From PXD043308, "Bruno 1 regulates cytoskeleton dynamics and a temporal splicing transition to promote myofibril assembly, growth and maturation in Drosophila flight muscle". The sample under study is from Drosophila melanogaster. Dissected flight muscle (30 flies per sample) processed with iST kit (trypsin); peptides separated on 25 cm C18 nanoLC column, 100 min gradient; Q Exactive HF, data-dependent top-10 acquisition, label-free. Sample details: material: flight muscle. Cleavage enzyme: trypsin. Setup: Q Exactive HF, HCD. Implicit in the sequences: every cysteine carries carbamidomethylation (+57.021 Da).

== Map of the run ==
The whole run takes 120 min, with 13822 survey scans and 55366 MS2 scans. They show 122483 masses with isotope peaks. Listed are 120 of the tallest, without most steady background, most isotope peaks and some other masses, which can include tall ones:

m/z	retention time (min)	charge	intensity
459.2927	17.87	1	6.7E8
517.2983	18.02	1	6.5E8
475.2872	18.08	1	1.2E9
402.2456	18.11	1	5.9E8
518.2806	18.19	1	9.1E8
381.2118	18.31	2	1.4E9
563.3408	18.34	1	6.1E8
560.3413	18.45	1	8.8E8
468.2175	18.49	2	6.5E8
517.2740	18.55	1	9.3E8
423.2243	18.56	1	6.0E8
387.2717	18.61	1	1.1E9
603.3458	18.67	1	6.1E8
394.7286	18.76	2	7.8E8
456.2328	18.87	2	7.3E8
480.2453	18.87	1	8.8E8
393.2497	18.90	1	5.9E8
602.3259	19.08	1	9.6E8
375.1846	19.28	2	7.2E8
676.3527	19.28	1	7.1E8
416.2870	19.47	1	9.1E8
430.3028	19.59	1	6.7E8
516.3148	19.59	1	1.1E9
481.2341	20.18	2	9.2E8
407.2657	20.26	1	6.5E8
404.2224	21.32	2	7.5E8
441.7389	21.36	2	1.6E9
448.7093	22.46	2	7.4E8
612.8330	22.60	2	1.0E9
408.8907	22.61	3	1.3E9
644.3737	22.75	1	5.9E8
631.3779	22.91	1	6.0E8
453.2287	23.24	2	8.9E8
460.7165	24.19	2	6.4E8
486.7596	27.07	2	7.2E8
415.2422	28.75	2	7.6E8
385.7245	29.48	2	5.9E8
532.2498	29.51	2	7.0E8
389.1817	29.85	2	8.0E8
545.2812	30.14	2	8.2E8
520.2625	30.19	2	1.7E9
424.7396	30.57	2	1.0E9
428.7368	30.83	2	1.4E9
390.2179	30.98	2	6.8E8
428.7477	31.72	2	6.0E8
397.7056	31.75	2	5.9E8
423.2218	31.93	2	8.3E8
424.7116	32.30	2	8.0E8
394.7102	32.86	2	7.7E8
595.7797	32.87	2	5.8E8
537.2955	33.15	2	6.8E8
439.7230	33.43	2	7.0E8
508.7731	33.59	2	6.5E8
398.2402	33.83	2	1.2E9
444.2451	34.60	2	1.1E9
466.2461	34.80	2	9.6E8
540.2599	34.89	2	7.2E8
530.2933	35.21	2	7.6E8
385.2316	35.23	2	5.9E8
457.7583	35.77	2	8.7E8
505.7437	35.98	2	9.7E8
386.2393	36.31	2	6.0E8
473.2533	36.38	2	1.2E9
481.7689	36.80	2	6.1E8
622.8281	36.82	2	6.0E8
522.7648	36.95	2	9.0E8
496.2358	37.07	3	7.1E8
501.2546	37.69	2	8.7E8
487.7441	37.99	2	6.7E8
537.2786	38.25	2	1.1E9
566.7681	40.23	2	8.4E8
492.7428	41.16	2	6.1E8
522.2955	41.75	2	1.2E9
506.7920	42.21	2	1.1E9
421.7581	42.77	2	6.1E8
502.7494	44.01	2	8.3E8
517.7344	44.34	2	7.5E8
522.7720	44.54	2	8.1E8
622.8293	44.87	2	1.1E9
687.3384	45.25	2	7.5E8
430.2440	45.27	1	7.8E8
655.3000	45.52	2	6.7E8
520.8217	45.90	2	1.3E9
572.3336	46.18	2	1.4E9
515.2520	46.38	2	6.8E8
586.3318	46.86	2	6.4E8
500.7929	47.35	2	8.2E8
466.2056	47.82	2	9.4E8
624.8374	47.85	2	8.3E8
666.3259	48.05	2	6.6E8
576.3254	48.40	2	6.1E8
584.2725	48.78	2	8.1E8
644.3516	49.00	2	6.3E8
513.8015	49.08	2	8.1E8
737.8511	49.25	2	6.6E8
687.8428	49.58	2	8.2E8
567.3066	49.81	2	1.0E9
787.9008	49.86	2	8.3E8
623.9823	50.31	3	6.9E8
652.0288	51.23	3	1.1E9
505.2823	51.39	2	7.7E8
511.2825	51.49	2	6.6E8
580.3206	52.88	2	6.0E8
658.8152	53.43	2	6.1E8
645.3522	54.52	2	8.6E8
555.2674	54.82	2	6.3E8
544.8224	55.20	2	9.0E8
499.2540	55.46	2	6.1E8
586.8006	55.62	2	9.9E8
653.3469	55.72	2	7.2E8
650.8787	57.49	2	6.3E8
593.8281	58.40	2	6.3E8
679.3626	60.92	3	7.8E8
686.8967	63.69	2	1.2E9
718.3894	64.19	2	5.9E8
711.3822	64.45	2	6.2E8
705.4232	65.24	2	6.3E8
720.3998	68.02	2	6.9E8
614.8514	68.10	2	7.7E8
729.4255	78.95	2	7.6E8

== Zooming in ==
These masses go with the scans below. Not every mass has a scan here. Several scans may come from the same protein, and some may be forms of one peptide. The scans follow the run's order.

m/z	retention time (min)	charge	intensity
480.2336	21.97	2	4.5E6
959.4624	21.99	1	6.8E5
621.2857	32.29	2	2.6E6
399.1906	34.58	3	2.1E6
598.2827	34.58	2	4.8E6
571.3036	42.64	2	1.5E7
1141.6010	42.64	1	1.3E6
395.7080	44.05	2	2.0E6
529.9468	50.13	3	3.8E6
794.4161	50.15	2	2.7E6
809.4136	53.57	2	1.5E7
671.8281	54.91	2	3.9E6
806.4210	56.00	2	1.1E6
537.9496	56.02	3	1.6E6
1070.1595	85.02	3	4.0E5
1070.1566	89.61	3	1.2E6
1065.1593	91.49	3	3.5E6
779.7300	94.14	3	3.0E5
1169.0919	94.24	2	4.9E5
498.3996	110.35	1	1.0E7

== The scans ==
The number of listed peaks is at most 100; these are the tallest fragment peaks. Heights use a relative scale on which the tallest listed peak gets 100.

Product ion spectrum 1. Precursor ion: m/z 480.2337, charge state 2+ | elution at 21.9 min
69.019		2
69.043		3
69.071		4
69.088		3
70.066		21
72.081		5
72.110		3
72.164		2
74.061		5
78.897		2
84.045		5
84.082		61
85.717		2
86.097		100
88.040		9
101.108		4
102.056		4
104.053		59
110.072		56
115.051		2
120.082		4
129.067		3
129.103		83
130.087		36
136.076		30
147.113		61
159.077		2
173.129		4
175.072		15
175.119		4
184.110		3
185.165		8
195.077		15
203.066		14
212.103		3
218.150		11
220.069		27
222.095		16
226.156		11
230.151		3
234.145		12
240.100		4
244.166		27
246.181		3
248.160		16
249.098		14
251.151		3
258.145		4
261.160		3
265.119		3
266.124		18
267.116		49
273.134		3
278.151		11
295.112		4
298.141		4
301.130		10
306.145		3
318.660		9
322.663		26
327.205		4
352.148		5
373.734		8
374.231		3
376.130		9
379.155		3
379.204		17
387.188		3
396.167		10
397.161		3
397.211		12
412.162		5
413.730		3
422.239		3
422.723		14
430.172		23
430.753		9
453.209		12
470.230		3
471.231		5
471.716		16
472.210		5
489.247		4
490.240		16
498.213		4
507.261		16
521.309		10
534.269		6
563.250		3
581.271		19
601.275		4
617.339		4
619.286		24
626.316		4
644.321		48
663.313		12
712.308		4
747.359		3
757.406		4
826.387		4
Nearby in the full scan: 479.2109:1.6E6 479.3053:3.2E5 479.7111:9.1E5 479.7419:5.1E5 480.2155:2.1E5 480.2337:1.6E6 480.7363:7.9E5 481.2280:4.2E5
Likeliest peptide: DSIHQMTK - very strong
Source protein: Dynamin-like GTPase OPA1, mitochondrial (Opa1, A1Z9N0)
Peaks accounted for: 147.113 -> y1, 248.160 -> y2, 379.204 -> y3, 507.261 -> y4, 644.321 -> y5, 322.663 -> y5++, 757.406 -> y6, 422.723 -> y7++, 203.066 -> b2, 453.209 -> b4, 581.271 -> b5, 712.308 -> b6, 129.103 -> y1-H2O, 130.087 -> y1-NH3, 230.151 -> y2-H2O, 489.247 -> y4-H2O, 626.316 -> y5-H2O, 298.141 -> b3-H2O, 88.040 -> a1, 175.072 -> a2, 471.231 -> prec-H2O++, 471.716 -> prec-NH3++, 251.151 -> int(IH), 266.124 -> int(HQ), 498.213 -> int(HQMT), 74.061 -> imm(T), 84.045 -> imm(Q-NH3), 84.082 -> imm(K-NH3), 86.097 -> imm(L/I), 101.108 -> imm(K), 104.053 -> imm(M), 110.072 -> imm(H)

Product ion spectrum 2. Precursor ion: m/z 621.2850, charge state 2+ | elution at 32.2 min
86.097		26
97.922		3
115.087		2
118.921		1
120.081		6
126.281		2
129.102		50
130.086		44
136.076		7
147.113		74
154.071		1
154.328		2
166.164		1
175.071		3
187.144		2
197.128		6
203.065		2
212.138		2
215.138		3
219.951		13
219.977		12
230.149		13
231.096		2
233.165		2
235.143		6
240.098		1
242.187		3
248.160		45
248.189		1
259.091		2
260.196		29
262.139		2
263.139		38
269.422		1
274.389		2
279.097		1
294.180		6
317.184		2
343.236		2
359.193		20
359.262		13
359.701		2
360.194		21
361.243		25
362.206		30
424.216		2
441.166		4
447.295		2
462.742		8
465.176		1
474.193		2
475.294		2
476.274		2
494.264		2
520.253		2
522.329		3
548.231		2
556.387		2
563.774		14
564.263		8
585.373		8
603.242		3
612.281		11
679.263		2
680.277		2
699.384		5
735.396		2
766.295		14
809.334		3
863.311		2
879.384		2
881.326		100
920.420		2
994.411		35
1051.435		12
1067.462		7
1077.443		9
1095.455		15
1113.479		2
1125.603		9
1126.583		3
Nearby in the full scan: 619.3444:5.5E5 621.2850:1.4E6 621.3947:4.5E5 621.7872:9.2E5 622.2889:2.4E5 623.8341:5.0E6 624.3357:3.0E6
Likeliest peptide: DSDREYDLTK - very strong
Source protein: Dynamin-like GTPase OPA1, mitochondrial (Opa1, A1Z9N0)
Peaks accounted for: 147.113 -> y1, 248.160 -> y2, 361.243 -> y3, 476.274 -> y4, 462.742 -> y7++, 520.253 -> y8++, 563.774 -> y9++, 203.065 -> b2, 474.193 -> b4, 766.295 -> b6, 881.326 -> b7, 441.166 -> b7++, 994.411 -> b8, 1095.455 -> b9, 548.231 -> b9++, 129.102 -> y1-H2O, 130.086 -> y1-NH3, 230.149 -> y2-H2O, 343.236 -> y3-H2O, 863.311 -> b7-H2O, 1077.443 -> b9-H2O, 175.071 -> a2, 1067.462 -> a9, 612.281 -> prec-H2O++, 187.144 -> int(LT-CO), 197.128 -> int(LT-H2O), 215.138 -> int(LT), 279.097 -> int(YD), 86.097 -> imm(L/I), 136.076 -> imm(Y)

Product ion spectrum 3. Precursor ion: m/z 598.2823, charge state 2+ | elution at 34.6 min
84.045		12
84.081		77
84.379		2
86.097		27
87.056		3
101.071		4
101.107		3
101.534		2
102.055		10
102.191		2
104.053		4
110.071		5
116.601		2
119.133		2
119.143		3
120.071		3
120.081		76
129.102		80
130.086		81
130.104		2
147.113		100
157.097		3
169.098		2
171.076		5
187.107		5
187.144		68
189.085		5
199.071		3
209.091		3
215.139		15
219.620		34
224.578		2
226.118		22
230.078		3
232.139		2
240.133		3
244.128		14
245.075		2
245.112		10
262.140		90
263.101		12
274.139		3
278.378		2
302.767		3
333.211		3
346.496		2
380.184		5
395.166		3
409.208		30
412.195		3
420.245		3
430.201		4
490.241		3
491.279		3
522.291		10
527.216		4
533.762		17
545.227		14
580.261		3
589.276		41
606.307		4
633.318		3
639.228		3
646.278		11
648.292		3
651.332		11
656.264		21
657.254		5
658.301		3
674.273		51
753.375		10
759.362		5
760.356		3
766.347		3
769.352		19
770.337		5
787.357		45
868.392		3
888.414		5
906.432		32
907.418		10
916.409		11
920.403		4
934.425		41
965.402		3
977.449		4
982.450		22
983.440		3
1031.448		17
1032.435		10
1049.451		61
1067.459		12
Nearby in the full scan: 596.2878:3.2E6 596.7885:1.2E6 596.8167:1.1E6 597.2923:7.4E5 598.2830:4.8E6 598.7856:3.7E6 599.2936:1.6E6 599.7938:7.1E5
Likeliest peptide: ESGRDELFDK - very strong
Source protein: Dynamin-like GTPase OPA1, mitochondrial (Opa1, A1Z9N0)
Peaks accounted for: 147.113 -> y1, 262.140 -> y2, 409.208 -> y3, 522.291 -> y4, 651.332 -> y5, 490.241 -> y8++, 533.762 -> y9++, 430.201 -> b4, 545.227 -> b5, 674.273 -> b6, 787.357 -> b7, 934.425 -> b8, 1049.451 -> b9, 129.102 -> y1-H2O, 130.086 -> y1-NH3, 244.128 -> y2-H2O, 245.112 -> y2-NH3, 633.318 -> y5-H2O, 199.071 -> b2-H2O, 412.195 -> b4-H2O, 527.216 -> b5-H2O, 656.264 -> b6-H2O, 769.352 -> b7-H2O, 770.337 -> b7-NH3, 916.409 -> b8-H2O, 1031.448 -> b9-H2O, 1032.435 -> b9-NH3, 102.055 -> a1, 189.085 -> a2, 646.278 -> a6, 759.362 -> a7, 906.432 -> a8, 589.276 -> prec-H2O++, 245.075 -> int(DE), 263.101 -> int(FD), 84.045 -> imm(E-H2O), 84.081 -> imm(K-NH3), 86.097 -> imm(L/I), 101.107 -> imm(K), 120.081 -> imm(F), 130.104 -> y1-H2O M+1

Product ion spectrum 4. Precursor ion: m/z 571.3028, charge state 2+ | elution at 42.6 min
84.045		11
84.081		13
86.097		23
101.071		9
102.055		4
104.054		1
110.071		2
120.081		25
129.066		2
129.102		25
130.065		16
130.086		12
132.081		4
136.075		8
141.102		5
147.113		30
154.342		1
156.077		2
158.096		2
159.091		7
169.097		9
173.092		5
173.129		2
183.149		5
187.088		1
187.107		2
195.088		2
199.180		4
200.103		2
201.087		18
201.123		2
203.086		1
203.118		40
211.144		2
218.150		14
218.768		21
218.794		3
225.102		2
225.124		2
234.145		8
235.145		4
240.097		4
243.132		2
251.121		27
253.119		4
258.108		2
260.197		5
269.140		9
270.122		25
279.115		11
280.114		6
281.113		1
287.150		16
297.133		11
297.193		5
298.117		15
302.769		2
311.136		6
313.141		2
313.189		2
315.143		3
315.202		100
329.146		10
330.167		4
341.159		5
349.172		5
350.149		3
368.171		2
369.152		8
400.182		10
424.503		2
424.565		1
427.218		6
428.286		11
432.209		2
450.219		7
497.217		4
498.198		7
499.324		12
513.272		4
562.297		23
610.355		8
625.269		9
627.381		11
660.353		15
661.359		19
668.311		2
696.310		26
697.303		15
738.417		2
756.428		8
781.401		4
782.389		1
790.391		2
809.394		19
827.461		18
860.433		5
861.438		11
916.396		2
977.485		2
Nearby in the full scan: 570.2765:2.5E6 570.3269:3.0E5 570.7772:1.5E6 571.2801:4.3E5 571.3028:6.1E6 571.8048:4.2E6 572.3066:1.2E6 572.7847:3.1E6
Likeliest peptide: QWAEQALPAK - very strong
Source protein: Dynamin-like GTPase OPA1, mitochondrial (Opa1, A1Z9N0)
Peaks accounted for: 147.113 -> y1, 218.150 -> y2, 315.202 -> y3, 428.286 -> y4, 499.324 -> y5, 627.381 -> y6, 756.428 -> y7, 827.461 -> y8, 315.143 -> b2, 129.102 -> y1-H2O, 130.086 -> y1-NH3, 201.123 -> y2-NH3, 297.193 -> y3-H2O, 610.355 -> y6-NH3, 738.417 -> y7-H2O, 297.133 -> b2-H2O, 298.117 -> b2-NH3, 368.171 -> b3-H2O, 369.152 -> b3-NH3, 497.217 -> b4-H2O, 498.198 -> b4-NH3, 625.269 -> b5-H2O, 696.310 -> b6-H2O, 809.394 -> b7-H2O, 977.485 -> b9-H2O, 101.071 -> a1, 287.150 -> a2, 562.297 -> prec-H2O++, 141.102 -> int(PA-CO), 169.097 -> int(PA), 173.092 -> int(AE-CO), 183.149 -> int(LP-CO), 200.103 -> int(QA), 201.087 -> int(AE), 211.144 -> int(LP), 240.097 -> int(EQ-H2O), 258.108 -> int(EQ), 311.136 -> int(AEQ-H2O), 313.189 -> int(QAL), 329.146 -> int(AEQ), 400.182 -> int(AEQA), 84.045 -> imm(E-H2O), 84.081 -> imm(K-NH3), 86.097 -> imm(L/I), 102.055 -> imm(E), 159.091 -> imm(W)
Likely also present: FMAEPITDSK, 2+, precursor 569.78. Ions: 234.145 -> y2, 279.115 -> b2, 349.172 -> y3, 450.219 -> y4, 660.353 -> y6, 860.433 -> y8

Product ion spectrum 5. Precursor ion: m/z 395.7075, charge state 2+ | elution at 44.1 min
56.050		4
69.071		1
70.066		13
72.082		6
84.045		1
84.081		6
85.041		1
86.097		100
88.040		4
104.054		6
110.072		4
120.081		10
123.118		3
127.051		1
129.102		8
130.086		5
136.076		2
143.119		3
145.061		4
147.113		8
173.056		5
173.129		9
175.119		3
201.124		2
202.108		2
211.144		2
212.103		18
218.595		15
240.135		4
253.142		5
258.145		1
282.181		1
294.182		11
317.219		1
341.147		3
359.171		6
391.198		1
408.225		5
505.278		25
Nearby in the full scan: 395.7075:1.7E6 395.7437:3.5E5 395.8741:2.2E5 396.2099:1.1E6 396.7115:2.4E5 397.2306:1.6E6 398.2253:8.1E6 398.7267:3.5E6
Likeliest peptide: DGLPNFK - strong
Source protein: Dynamin-like GTPase OPA1, mitochondrial (Opa1, A1Z9N0)
Peaks accounted for: 147.113 -> y1, 294.182 -> y2, 408.225 -> y3, 505.278 -> y4, 253.142 -> y4++, 173.056 -> b2, 129.102 -> y1-H2O, 130.086 -> y1-NH3, 391.198 -> y3-NH3, 88.040 -> a1, 145.061 -> a2, 258.145 -> a3, 211.144 -> int(LP), 212.103 -> int(PN), 359.171 -> int(PNF), 70.066 -> imm(P), 84.081 -> imm(K-NH3), 86.097 -> imm(L/I), 120.081 -> imm(F)

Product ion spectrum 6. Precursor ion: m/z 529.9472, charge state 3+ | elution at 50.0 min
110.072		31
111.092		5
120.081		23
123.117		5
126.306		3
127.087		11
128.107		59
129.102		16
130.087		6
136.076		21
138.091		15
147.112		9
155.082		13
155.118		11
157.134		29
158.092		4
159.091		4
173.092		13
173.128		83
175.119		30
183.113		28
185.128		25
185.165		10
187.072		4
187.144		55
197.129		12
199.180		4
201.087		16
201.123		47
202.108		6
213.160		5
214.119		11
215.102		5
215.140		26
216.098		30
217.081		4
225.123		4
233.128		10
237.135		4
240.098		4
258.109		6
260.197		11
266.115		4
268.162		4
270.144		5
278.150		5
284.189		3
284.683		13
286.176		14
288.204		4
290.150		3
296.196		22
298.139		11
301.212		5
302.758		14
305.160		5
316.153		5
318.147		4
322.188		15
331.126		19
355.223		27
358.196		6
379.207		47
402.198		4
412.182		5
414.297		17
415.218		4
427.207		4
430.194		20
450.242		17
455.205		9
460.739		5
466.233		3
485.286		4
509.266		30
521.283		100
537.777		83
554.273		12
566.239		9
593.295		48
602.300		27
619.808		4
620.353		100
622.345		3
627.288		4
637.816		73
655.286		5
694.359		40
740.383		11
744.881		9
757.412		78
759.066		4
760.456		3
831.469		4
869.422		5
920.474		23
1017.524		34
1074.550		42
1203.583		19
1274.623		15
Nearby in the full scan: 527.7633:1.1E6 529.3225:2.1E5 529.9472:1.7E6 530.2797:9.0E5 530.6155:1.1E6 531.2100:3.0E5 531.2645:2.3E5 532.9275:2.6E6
Likeliest peptide: VTLAEGPYHVAQFR - very strong
Source protein: Dynamin-like GTPase OPA1, mitochondrial (Opa1, A1Z9N0)
Peaks accounted for: 175.119 -> y1, 322.188 -> y2, 450.242 -> y3, 521.283 -> y4, 620.353 -> y5, 757.412 -> y6, 379.207 -> y6++, 920.474 -> y7, 460.739 -> y7++, 1017.524 -> y8, 509.266 -> y8++, 1074.550 -> y9, 537.777 -> y9++, 1203.583 -> y10, 602.300 -> y10++, 1274.623 -> y11, 637.816 -> y11++, 694.359 -> y12++, 744.881 -> y13++, 201.123 -> b2, 158.092 -> y1-NH3, 305.160 -> y2-NH3, 740.383 -> y6-NH3, 593.295 -> y10-H2O++, 183.113 -> b2-H2O, 296.196 -> b3-H2O, 173.128 -> a2, 127.087 -> int(GP-CO), 155.082 -> int(GP), 157.134 -> int(LA-CO), 173.092 -> int(AE-CO), 185.128 -> int(LA), 187.072 -> int(EG), 187.144 -> int(TL-CO), 197.129 -> int(TL-H2O), 201.087 -> int(AE), 215.140 -> int(TL), 237.135 -> int(HV), 240.098 -> int(AEG-H2O), 258.109 -> int(AEG), 286.176 -> int(TLA), 318.147 -> int(GPY), 415.218 -> int(TLAE), 455.205 -> int(GPYH), 110.072 -> imm(H), 120.081 -> imm(F), 136.076 -> imm(Y)

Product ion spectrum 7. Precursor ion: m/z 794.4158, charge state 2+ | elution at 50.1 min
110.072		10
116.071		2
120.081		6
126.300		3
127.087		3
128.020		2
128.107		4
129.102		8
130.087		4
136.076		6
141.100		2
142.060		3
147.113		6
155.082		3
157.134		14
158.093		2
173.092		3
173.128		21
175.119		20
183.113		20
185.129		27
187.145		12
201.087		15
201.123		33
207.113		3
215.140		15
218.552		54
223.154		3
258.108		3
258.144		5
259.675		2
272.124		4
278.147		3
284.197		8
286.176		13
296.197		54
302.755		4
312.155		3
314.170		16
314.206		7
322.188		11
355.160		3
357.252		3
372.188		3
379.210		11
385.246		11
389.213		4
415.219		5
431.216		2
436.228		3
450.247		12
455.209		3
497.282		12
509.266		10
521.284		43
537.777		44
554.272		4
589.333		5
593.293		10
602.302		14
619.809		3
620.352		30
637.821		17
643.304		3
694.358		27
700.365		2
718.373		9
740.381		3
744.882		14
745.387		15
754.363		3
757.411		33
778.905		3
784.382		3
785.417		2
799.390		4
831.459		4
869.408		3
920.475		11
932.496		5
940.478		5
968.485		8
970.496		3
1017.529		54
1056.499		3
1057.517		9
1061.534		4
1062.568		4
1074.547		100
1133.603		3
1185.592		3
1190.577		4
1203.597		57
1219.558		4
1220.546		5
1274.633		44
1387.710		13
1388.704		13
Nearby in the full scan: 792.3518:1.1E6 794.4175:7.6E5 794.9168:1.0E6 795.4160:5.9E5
The same neutral mass as scan 6, in a different charge state and at about the same time. Recurring here: that scan's y9, y9++, y10, y10++, y11, y11++, y12++ and y13++.
Likeliest peptide: VTLAEGPYHVAQFR - very strong
Source protein: Dynamin-like GTPase OPA1, mitochondrial (Opa1, A1Z9N0)
Peaks accounted for: 175.119 -> y1, 322.188 -> y2, 450.247 -> y3, 521.284 -> y4, 620.352 -> y5, 757.411 -> y6, 920.475 -> y7, 1017.529 -> y8, 509.266 -> y8++, 1074.547 -> y9, 537.777 -> y9++, 1203.597 -> y10, 602.302 -> y10++, 1274.633 -> y11, 637.821 -> y11++, 1387.710 -> y12, 694.358 -> y12++, 744.882 -> y13++, 201.123 -> b2, 314.206 -> b3, 385.246 -> b4, 968.485 -> b9, 158.093 -> y1-NH3, 740.381 -> y6-NH3, 1057.517 -> y9-NH3, 1185.592 -> y10-H2O, 593.293 -> y10-H2O++, 183.113 -> b2-H2O, 296.197 -> b3-H2O, 173.128 -> a2, 357.252 -> a4, 785.417 -> prec-H2O++, 127.087 -> int(GP-CO), 155.082 -> int(GP), 157.134 -> int(LA-CO), 173.092 -> int(AE-CO), 185.129 -> int(LA), 187.145 -> int(TL-CO), 201.087 -> int(AE), 215.140 -> int(TL), 258.108 -> int(AEG), 286.176 -> int(TLA), 314.170 -> int(LAE), 355.160 -> int(AEGP), 415.219 -> int(TLAE), 436.228 -> int(HVAQ), 110.072 -> imm(H), 120.081 -> imm(F), 136.076 -> imm(Y), 745.387 -> y13++ M+1, 1388.704 -> y12 M+1

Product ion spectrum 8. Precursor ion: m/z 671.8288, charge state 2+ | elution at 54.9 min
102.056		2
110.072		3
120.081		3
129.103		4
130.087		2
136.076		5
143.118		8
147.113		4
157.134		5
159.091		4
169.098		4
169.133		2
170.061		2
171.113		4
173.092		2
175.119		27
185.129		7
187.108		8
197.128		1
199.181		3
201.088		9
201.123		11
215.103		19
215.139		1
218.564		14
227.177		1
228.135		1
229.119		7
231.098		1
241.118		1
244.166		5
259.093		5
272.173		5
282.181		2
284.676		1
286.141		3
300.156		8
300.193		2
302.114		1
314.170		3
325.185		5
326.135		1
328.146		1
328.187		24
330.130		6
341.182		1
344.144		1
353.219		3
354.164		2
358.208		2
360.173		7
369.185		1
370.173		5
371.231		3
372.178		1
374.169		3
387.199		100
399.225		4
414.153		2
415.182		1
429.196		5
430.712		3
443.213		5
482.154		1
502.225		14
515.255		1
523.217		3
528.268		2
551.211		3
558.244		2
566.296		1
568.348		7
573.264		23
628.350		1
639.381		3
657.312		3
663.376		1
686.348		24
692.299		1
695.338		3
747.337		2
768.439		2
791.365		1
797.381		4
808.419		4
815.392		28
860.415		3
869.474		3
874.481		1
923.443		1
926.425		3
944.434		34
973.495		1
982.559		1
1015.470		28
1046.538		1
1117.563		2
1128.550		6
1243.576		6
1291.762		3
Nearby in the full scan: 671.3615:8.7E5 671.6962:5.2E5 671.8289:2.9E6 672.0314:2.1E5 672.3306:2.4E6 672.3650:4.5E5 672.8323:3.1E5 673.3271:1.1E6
Likeliest peptide: VDLAEELADPDR - very strong
Source protein: Dynamin-like GTPase OPA1, mitochondrial (Opa1, A1Z9N0)
Peaks accounted for: 175.119 -> y1, 387.199 -> y3, 502.225 -> y4, 573.264 -> y5, 686.348 -> y6, 815.392 -> y7, 944.434 -> y8, 1015.470 -> y9, 1128.550 -> y10, 1243.576 -> y11, 215.103 -> b2, 328.187 -> b3, 399.225 -> b4, 528.268 -> b5, 657.312 -> b6, 369.185 -> y3-H2O, 370.173 -> y3-NH3, 797.381 -> y7-H2O, 926.425 -> y8-H2O, 187.108 -> a2, 300.193 -> a3, 371.231 -> a4, 157.134 -> int(LA-CO), 173.092 -> int(AE-CO), 185.129 -> int(LA), 201.088 -> int(AE), 201.123 -> int(DL-CO), 229.119 -> int(DL), 231.098 -> int(EE-CO), 259.093 -> int(EE), 300.156 -> int(DLA), 314.170 -> int(LAE), 330.130 -> int(AEE), 354.164 -> int(EEL-H2O), 372.178 -> int(EEL), 429.196 -> int(DLAE), 443.213 -> int(LAEE), 102.056 -> imm(E)

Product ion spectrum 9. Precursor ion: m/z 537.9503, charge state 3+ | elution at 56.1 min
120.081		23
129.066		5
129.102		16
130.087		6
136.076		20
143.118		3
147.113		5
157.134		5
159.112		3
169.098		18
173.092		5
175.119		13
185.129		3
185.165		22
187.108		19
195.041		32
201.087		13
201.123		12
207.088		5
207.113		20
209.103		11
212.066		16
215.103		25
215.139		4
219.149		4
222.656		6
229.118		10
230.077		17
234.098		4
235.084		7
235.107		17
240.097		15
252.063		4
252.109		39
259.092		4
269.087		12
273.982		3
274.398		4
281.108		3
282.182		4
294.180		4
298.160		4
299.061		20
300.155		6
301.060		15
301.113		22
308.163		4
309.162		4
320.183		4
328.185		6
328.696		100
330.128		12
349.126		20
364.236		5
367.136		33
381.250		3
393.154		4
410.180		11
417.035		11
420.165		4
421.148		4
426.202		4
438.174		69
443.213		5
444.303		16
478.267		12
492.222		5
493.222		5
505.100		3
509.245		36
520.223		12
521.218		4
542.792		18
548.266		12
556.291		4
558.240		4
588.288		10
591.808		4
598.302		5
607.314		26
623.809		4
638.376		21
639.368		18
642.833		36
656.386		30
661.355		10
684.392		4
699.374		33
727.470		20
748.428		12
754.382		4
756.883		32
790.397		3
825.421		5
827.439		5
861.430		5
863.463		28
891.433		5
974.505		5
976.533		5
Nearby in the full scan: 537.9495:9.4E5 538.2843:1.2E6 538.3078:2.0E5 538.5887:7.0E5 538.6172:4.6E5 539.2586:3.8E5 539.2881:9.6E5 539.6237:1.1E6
Relative to scan 8, the neutral mass is about 269.19 Da heavier. Shared peaks include that scan's b2, b3 and y1. Moved by the same mass: that scan's y3 to 656.386 (y5 here).
Likeliest peptide: VDLAEELADPDRIR - very strong
Source protein: Dynamin-like GTPase OPA1, mitochondrial (Opa1, A1Z9N0)
Peaks accounted for: 175.119 -> y1, 444.303 -> y3, 222.656 -> y3++, 656.386 -> y5, 328.696 -> y5++, 478.267 -> y8++, 542.792 -> y9++, 607.314 -> y10++, 642.833 -> y11++, 699.374 -> y12++, 756.883 -> y13++, 215.103 -> b2, 328.185 -> b3, 638.376 -> y5-H2O, 320.183 -> y5-NH3++, 754.382 -> y6-NH3, 825.421 -> y7-NH3, 598.302 -> y10-H2O++, 187.108 -> a2, 300.155 -> int(DLA), 330.128 -> int(AEE), 443.213 -> int(LAEE)

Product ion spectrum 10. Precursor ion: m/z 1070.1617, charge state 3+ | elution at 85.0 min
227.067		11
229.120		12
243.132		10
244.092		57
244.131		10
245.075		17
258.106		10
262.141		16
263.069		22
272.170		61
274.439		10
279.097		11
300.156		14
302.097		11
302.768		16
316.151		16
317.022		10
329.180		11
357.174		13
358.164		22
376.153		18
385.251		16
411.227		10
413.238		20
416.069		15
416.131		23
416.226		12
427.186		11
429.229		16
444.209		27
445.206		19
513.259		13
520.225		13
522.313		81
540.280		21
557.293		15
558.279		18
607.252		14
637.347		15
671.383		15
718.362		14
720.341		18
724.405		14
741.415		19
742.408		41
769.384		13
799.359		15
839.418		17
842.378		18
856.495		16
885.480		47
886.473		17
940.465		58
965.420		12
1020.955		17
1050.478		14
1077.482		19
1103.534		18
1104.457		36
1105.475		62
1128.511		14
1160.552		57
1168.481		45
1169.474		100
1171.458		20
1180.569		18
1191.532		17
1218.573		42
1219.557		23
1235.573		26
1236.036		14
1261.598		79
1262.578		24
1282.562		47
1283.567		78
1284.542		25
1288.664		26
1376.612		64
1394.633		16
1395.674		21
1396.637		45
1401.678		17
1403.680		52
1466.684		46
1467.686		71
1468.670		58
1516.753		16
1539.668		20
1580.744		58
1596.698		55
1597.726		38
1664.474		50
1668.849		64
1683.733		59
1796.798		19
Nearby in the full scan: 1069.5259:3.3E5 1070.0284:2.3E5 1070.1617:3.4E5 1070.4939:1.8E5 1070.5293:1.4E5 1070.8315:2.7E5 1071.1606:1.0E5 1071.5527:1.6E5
Likeliest peptide: SLIDM(ox)YSEVLDELSGYDTGYTMADHLPR isolated at M+1 - very strong
Source protein: Dynamin-like GTPase OPA1, mitochondrial (Opa1, A1Z9N0)
Peaks accounted for: 272.170 -> y2, 385.251 -> y3, 522.313 -> y4, 637.347 -> y5, 839.418 -> y7, 940.465 -> y8, 1103.534 -> y9, 1160.552 -> y10, 1261.598 -> y11, 1376.612 -> y12, 1539.668 -> y13, 1596.698 -> y14, 1683.733 -> y15, 842.378 -> y15++, 1796.798 -> y16, 1020.955 -> y18++, 1077.482 -> y19++, 1191.532 -> y21++, 965.420 -> y25+++, 429.229 -> b4, 1282.562 -> b11, 1468.670 -> b26++, 411.227 -> b4-H2O, 316.151 -> int(SEV), 376.153 -> int(IDM(ox)), 1283.567 -> b11 M+1

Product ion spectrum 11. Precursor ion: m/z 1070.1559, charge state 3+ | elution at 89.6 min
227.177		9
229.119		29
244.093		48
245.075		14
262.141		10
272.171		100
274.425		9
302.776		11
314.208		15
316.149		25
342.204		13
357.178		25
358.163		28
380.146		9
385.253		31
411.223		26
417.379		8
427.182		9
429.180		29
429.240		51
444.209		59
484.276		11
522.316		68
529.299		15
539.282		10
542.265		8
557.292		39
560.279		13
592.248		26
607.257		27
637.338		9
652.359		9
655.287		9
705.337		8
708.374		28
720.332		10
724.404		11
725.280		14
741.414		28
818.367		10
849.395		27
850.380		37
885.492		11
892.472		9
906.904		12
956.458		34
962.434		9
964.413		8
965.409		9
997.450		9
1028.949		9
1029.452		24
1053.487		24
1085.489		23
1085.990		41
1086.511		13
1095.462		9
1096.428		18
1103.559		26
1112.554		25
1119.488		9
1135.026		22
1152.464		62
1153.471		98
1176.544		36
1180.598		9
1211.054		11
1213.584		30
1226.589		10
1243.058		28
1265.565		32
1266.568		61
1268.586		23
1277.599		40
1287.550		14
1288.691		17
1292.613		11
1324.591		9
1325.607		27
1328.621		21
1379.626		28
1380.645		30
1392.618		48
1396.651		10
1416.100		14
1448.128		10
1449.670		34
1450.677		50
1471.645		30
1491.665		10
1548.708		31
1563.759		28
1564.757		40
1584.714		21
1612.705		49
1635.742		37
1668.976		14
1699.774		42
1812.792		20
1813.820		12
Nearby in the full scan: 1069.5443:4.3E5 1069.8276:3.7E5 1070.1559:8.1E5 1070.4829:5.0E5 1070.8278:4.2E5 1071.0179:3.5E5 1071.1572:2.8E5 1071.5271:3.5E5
Likeliest peptide: SLIDMYSEVLDELSGYDTGYTM(ox)ADHLPR isolated at M+1 - very strong
Source protein: Dynamin-like GTPase OPA1, mitochondrial (Opa1, A1Z9N0)
Peaks accounted for: 272.171 -> y2, 385.253 -> y3, 522.316 -> y4, 637.338 -> y5, 708.374 -> y6, 956.458 -> y8, 1176.544 -> y10, 1277.599 -> y11, 1392.618 -> y12, 1612.705 -> y14, 850.380 -> y15++, 1812.792 -> y16, 906.904 -> y16++, 1028.949 -> y18++, 1085.489 -> y19++, 1135.026 -> y20++, 1243.058 -> y22++, 1324.591 -> y23++, 314.208 -> b3, 429.240 -> b4, 560.279 -> b5, 1266.568 -> b11, 1328.621 -> y12-CH4SO, 1548.708 -> y14-CH4SO, 1635.742 -> y15-CH4SO, 818.367 -> y15-CH4SO++, 962.434 -> y17-H2O++, 1053.487 -> y19-CH4SO++, 1211.054 -> y22-CH4SO++, 411.223 -> b4-H2O, 542.265 -> b5-H2O, 705.337 -> b6-H2O, 316.149 -> int(SEV), 342.204 -> int(LID), 358.163 -> int(LDE), 380.146 -> int(YSE), 1029.452 -> y18++ M+1, 1085.990 -> y19++ M+1

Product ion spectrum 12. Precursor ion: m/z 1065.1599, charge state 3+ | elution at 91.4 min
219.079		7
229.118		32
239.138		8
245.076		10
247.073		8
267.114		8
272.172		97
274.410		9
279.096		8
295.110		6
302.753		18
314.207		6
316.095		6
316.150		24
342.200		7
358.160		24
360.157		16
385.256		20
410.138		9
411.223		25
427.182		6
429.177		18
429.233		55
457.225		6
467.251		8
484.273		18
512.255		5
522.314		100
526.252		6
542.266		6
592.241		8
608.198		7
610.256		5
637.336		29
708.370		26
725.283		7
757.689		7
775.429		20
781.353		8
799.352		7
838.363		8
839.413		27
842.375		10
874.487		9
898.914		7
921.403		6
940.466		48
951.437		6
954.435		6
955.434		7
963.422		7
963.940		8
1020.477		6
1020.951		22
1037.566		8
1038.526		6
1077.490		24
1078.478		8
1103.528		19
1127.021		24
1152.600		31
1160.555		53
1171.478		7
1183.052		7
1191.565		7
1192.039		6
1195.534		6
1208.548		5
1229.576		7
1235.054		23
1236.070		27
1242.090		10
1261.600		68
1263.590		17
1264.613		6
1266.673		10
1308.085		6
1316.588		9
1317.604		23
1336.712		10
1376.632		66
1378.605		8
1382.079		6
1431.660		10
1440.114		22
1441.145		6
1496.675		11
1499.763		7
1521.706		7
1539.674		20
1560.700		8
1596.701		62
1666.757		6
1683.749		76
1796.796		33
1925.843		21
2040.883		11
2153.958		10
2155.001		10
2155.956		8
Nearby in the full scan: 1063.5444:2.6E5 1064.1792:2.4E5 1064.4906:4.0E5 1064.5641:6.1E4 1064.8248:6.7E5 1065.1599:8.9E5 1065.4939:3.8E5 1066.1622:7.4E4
Likeliest peptide: SLIDMYSEVLDELSGYDTGYTMADHLPR isolated at M+2 - very strong
Source protein: Dynamin-like GTPase OPA1, mitochondrial (Opa1, A1Z9N0)
Peaks accounted for: 272.172 -> y2, 385.256 -> y3, 522.314 -> y4, 637.336 -> y5, 708.370 -> y6, 839.413 -> y7, 940.466 -> y8, 1103.528 -> y9, 1160.555 -> y10, 1261.600 -> y11, 1376.632 -> y12, 1539.674 -> y13, 1596.701 -> y14, 1683.749 -> y15, 842.375 -> y15++, 1796.796 -> y16, 898.914 -> y16++, 1925.843 -> y17, 963.422 -> y17++, 2040.883 -> y18, 1020.951 -> y18++, 2153.958 -> y19, 1077.490 -> y19++, 1127.021 -> y20++, 1191.565 -> y21++, 1235.054 -> y22++, 1316.588 -> y23++, 314.207 -> b3, 429.233 -> b4, 1521.706 -> y13-H2O, 954.435 -> y17-H2O++, 1183.052 -> y21-NH3++, 1308.085 -> y23-NH3++, 411.223 -> b4-H2O, 542.266 -> b5-H2O, 921.403 -> b8-H2O, 1020.477 -> b9-H2O, 219.079 -> int(DM-CO), 229.118 -> int(ID), 245.076 -> int(DE), 247.073 -> int(DM), 267.114 -> int(MY-CO), 279.096 -> int(YD), 295.110 -> int(MY), 316.150 -> int(SEV), 342.200 -> int(LID), 358.160 -> int(LDE), 360.157 -> int(IDM), 410.138 -> int(DMY), 457.225 -> int(EVLD)

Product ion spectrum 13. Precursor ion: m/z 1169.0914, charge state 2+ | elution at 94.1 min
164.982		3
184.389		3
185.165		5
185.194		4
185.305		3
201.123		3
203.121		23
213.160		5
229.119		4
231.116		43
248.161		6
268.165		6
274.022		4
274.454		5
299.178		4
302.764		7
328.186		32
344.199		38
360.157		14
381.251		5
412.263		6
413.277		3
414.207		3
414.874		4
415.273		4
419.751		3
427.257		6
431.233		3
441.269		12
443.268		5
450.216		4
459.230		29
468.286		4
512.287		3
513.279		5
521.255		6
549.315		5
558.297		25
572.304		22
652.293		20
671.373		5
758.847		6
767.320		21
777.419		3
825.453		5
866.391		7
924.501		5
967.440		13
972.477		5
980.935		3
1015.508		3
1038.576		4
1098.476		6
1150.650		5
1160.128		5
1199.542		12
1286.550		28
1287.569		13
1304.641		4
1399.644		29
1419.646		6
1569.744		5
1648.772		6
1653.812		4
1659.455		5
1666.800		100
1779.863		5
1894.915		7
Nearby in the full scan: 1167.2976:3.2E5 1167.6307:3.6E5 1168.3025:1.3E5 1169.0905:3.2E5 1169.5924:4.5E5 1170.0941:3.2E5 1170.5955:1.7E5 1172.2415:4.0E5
Likeliest peptide: MVLVDLPGIISTMTVDMASDTK - very strong
Source protein: Dynamin-like GTPase OPA1, mitochondrial (Opa1, A1Z9N0)
Peaks accounted for: 248.161 -> y2, 450.216 -> y4, 521.255 -> y5, 652.293 -> y6, 767.320 -> y7, 866.391 -> y8, 967.440 -> y9, 1098.476 -> y10, 1199.542 -> y11, 1286.550 -> y12, 1399.644 -> y13, 1569.744 -> y15, 1666.800 -> y16, 1779.863 -> y17, 1894.915 -> y18, 231.116 -> b2, 344.199 -> b3, 443.268 -> b4, 558.297 -> b5, 671.373 -> b6, 825.453 -> b8, 1648.772 -> y16-H2O, 203.121 -> a2, 415.273 -> a4, 185.165 -> int(VL-CO), 201.123 -> int(IS), 213.160 -> int(VL), 229.119 -> int(DL), 268.165 -> int(LPG), 328.186 -> int(LVD), 381.251 -> int(LPGI), 427.257 -> int(VLVD), 441.269 -> int(LVDL)

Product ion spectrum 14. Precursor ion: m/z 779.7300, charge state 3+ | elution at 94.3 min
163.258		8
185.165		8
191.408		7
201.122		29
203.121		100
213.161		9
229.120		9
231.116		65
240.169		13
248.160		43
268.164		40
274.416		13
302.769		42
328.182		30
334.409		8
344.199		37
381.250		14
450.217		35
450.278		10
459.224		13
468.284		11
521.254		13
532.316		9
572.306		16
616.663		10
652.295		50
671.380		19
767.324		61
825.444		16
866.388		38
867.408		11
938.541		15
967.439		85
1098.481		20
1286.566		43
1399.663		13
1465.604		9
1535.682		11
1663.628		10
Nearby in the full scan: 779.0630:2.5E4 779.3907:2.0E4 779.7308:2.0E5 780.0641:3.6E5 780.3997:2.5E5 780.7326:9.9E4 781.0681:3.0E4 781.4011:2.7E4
Same neutral mass as scan 13, at another charge and at about the same time. The peaks in common include that scan's y5, y6, y7, y8, y9, y10, y12 and y13.
Likeliest peptide: MVLVDLPGIISTMTVDMASDTK - very strong
Source protein: Dynamin-like GTPase OPA1, mitochondrial (Opa1, A1Z9N0)
Peaks accounted for: 248.160 -> y2, 450.217 -> y4, 521.254 -> y5, 652.295 -> y6, 767.324 -> y7, 866.388 -> y8, 967.439 -> y9, 1098.481 -> y10, 1286.566 -> y12, 1399.663 -> y13, 231.116 -> b2, 344.199 -> b3, 671.380 -> b6, 825.444 -> b8, 938.541 -> b9, 203.121 -> a2, 185.165 -> int(VL-CO), 201.122 -> int(IS), 213.161 -> int(VL), 229.120 -> int(DL), 268.164 -> int(LPG), 381.250 -> int(LPGI), 468.284 -> int(PGIIS)

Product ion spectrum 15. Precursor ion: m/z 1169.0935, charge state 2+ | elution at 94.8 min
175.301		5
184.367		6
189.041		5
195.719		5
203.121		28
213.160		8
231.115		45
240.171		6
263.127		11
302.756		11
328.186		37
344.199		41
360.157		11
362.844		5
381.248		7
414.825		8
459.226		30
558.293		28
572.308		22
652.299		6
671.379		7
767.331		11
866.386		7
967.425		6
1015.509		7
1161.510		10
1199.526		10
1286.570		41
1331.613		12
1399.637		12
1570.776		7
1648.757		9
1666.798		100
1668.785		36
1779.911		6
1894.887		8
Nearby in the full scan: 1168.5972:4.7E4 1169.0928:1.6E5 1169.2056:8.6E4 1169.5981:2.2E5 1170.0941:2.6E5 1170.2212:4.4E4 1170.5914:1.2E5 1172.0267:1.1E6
Same precursor as scan 13. The peaks in common include that scan's y7, y8, y9, y11, y12, y13, y16 and y18.
Likeliest peptide: MVLVDLPGIISTMTVDMASDTK - very strong
Source protein: Dynamin-like GTPase OPA1, mitochondrial (Opa1, A1Z9N0)
Peaks accounted for: 652.299 -> y6, 767.331 -> y7, 866.386 -> y8, 967.425 -> y9, 1199.526 -> y11, 1286.570 -> y12, 1399.637 -> y13, 1666.798 -> y16, 1779.911 -> y17, 1894.887 -> y18, 231.115 -> b2, 344.199 -> b3, 558.293 -> b5, 671.379 -> b6, 203.121 -> a2, 213.160 -> int(VL), 328.186 -> int(LVD), 381.248 -> int(LPGI)

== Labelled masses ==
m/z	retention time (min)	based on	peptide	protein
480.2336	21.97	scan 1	DSIHQMTK	Opa1
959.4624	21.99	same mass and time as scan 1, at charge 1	DSIHQMTK	Opa1
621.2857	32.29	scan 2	DSDREYDLTK	Opa1
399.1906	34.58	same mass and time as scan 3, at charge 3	ESGRDELFDK	Opa1
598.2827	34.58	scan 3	ESGRDELFDK	Opa1
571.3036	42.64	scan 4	QWAEQALPAK	Opa1
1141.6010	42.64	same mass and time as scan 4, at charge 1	QWAEQALPAK	Opa1
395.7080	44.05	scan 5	DGLPNFK	Opa1
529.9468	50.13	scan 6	VTLAEGPYHVAQFR	Opa1
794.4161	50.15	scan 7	VTLAEGPYHVAQFR	Opa1
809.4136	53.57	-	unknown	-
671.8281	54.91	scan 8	VDLAEELADPDR	Opa1
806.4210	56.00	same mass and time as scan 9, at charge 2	VDLAEELADPDRIR	Opa1
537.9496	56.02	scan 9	VDLAEELADPDRIR	Opa1
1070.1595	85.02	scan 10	SLIDM(ox)YSEVLDELSGYDTGYTMADHLPR isolated at M+1	Opa1
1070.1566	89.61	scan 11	SLIDMYSEVLDELSGYDTGYTM(ox)ADHLPR isolated at M+1	Opa1
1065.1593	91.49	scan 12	SLIDMYSEVLDELSGYDTGYTMADHLPR isolated at M+2	Opa1
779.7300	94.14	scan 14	MVLVDLPGIISTMTVDMASDTK	Opa1
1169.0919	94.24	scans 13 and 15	MVLVDLPGIISTMTVDMASDTK	Opa1
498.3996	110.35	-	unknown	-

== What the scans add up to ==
- Scans 1, 2, 3, 4, 5, 6, 7, 8, 9, 10, 11, 12, 13, 14 and 15: 10 peptides of Dynamin-like GTPase OPA1, mitochondrial (Opa1, A1Z9N0). These scans cover residues 116-122, 274-301, 340-363, 405-434, 480-493, 598-607 and 670-679 of its 972 residues.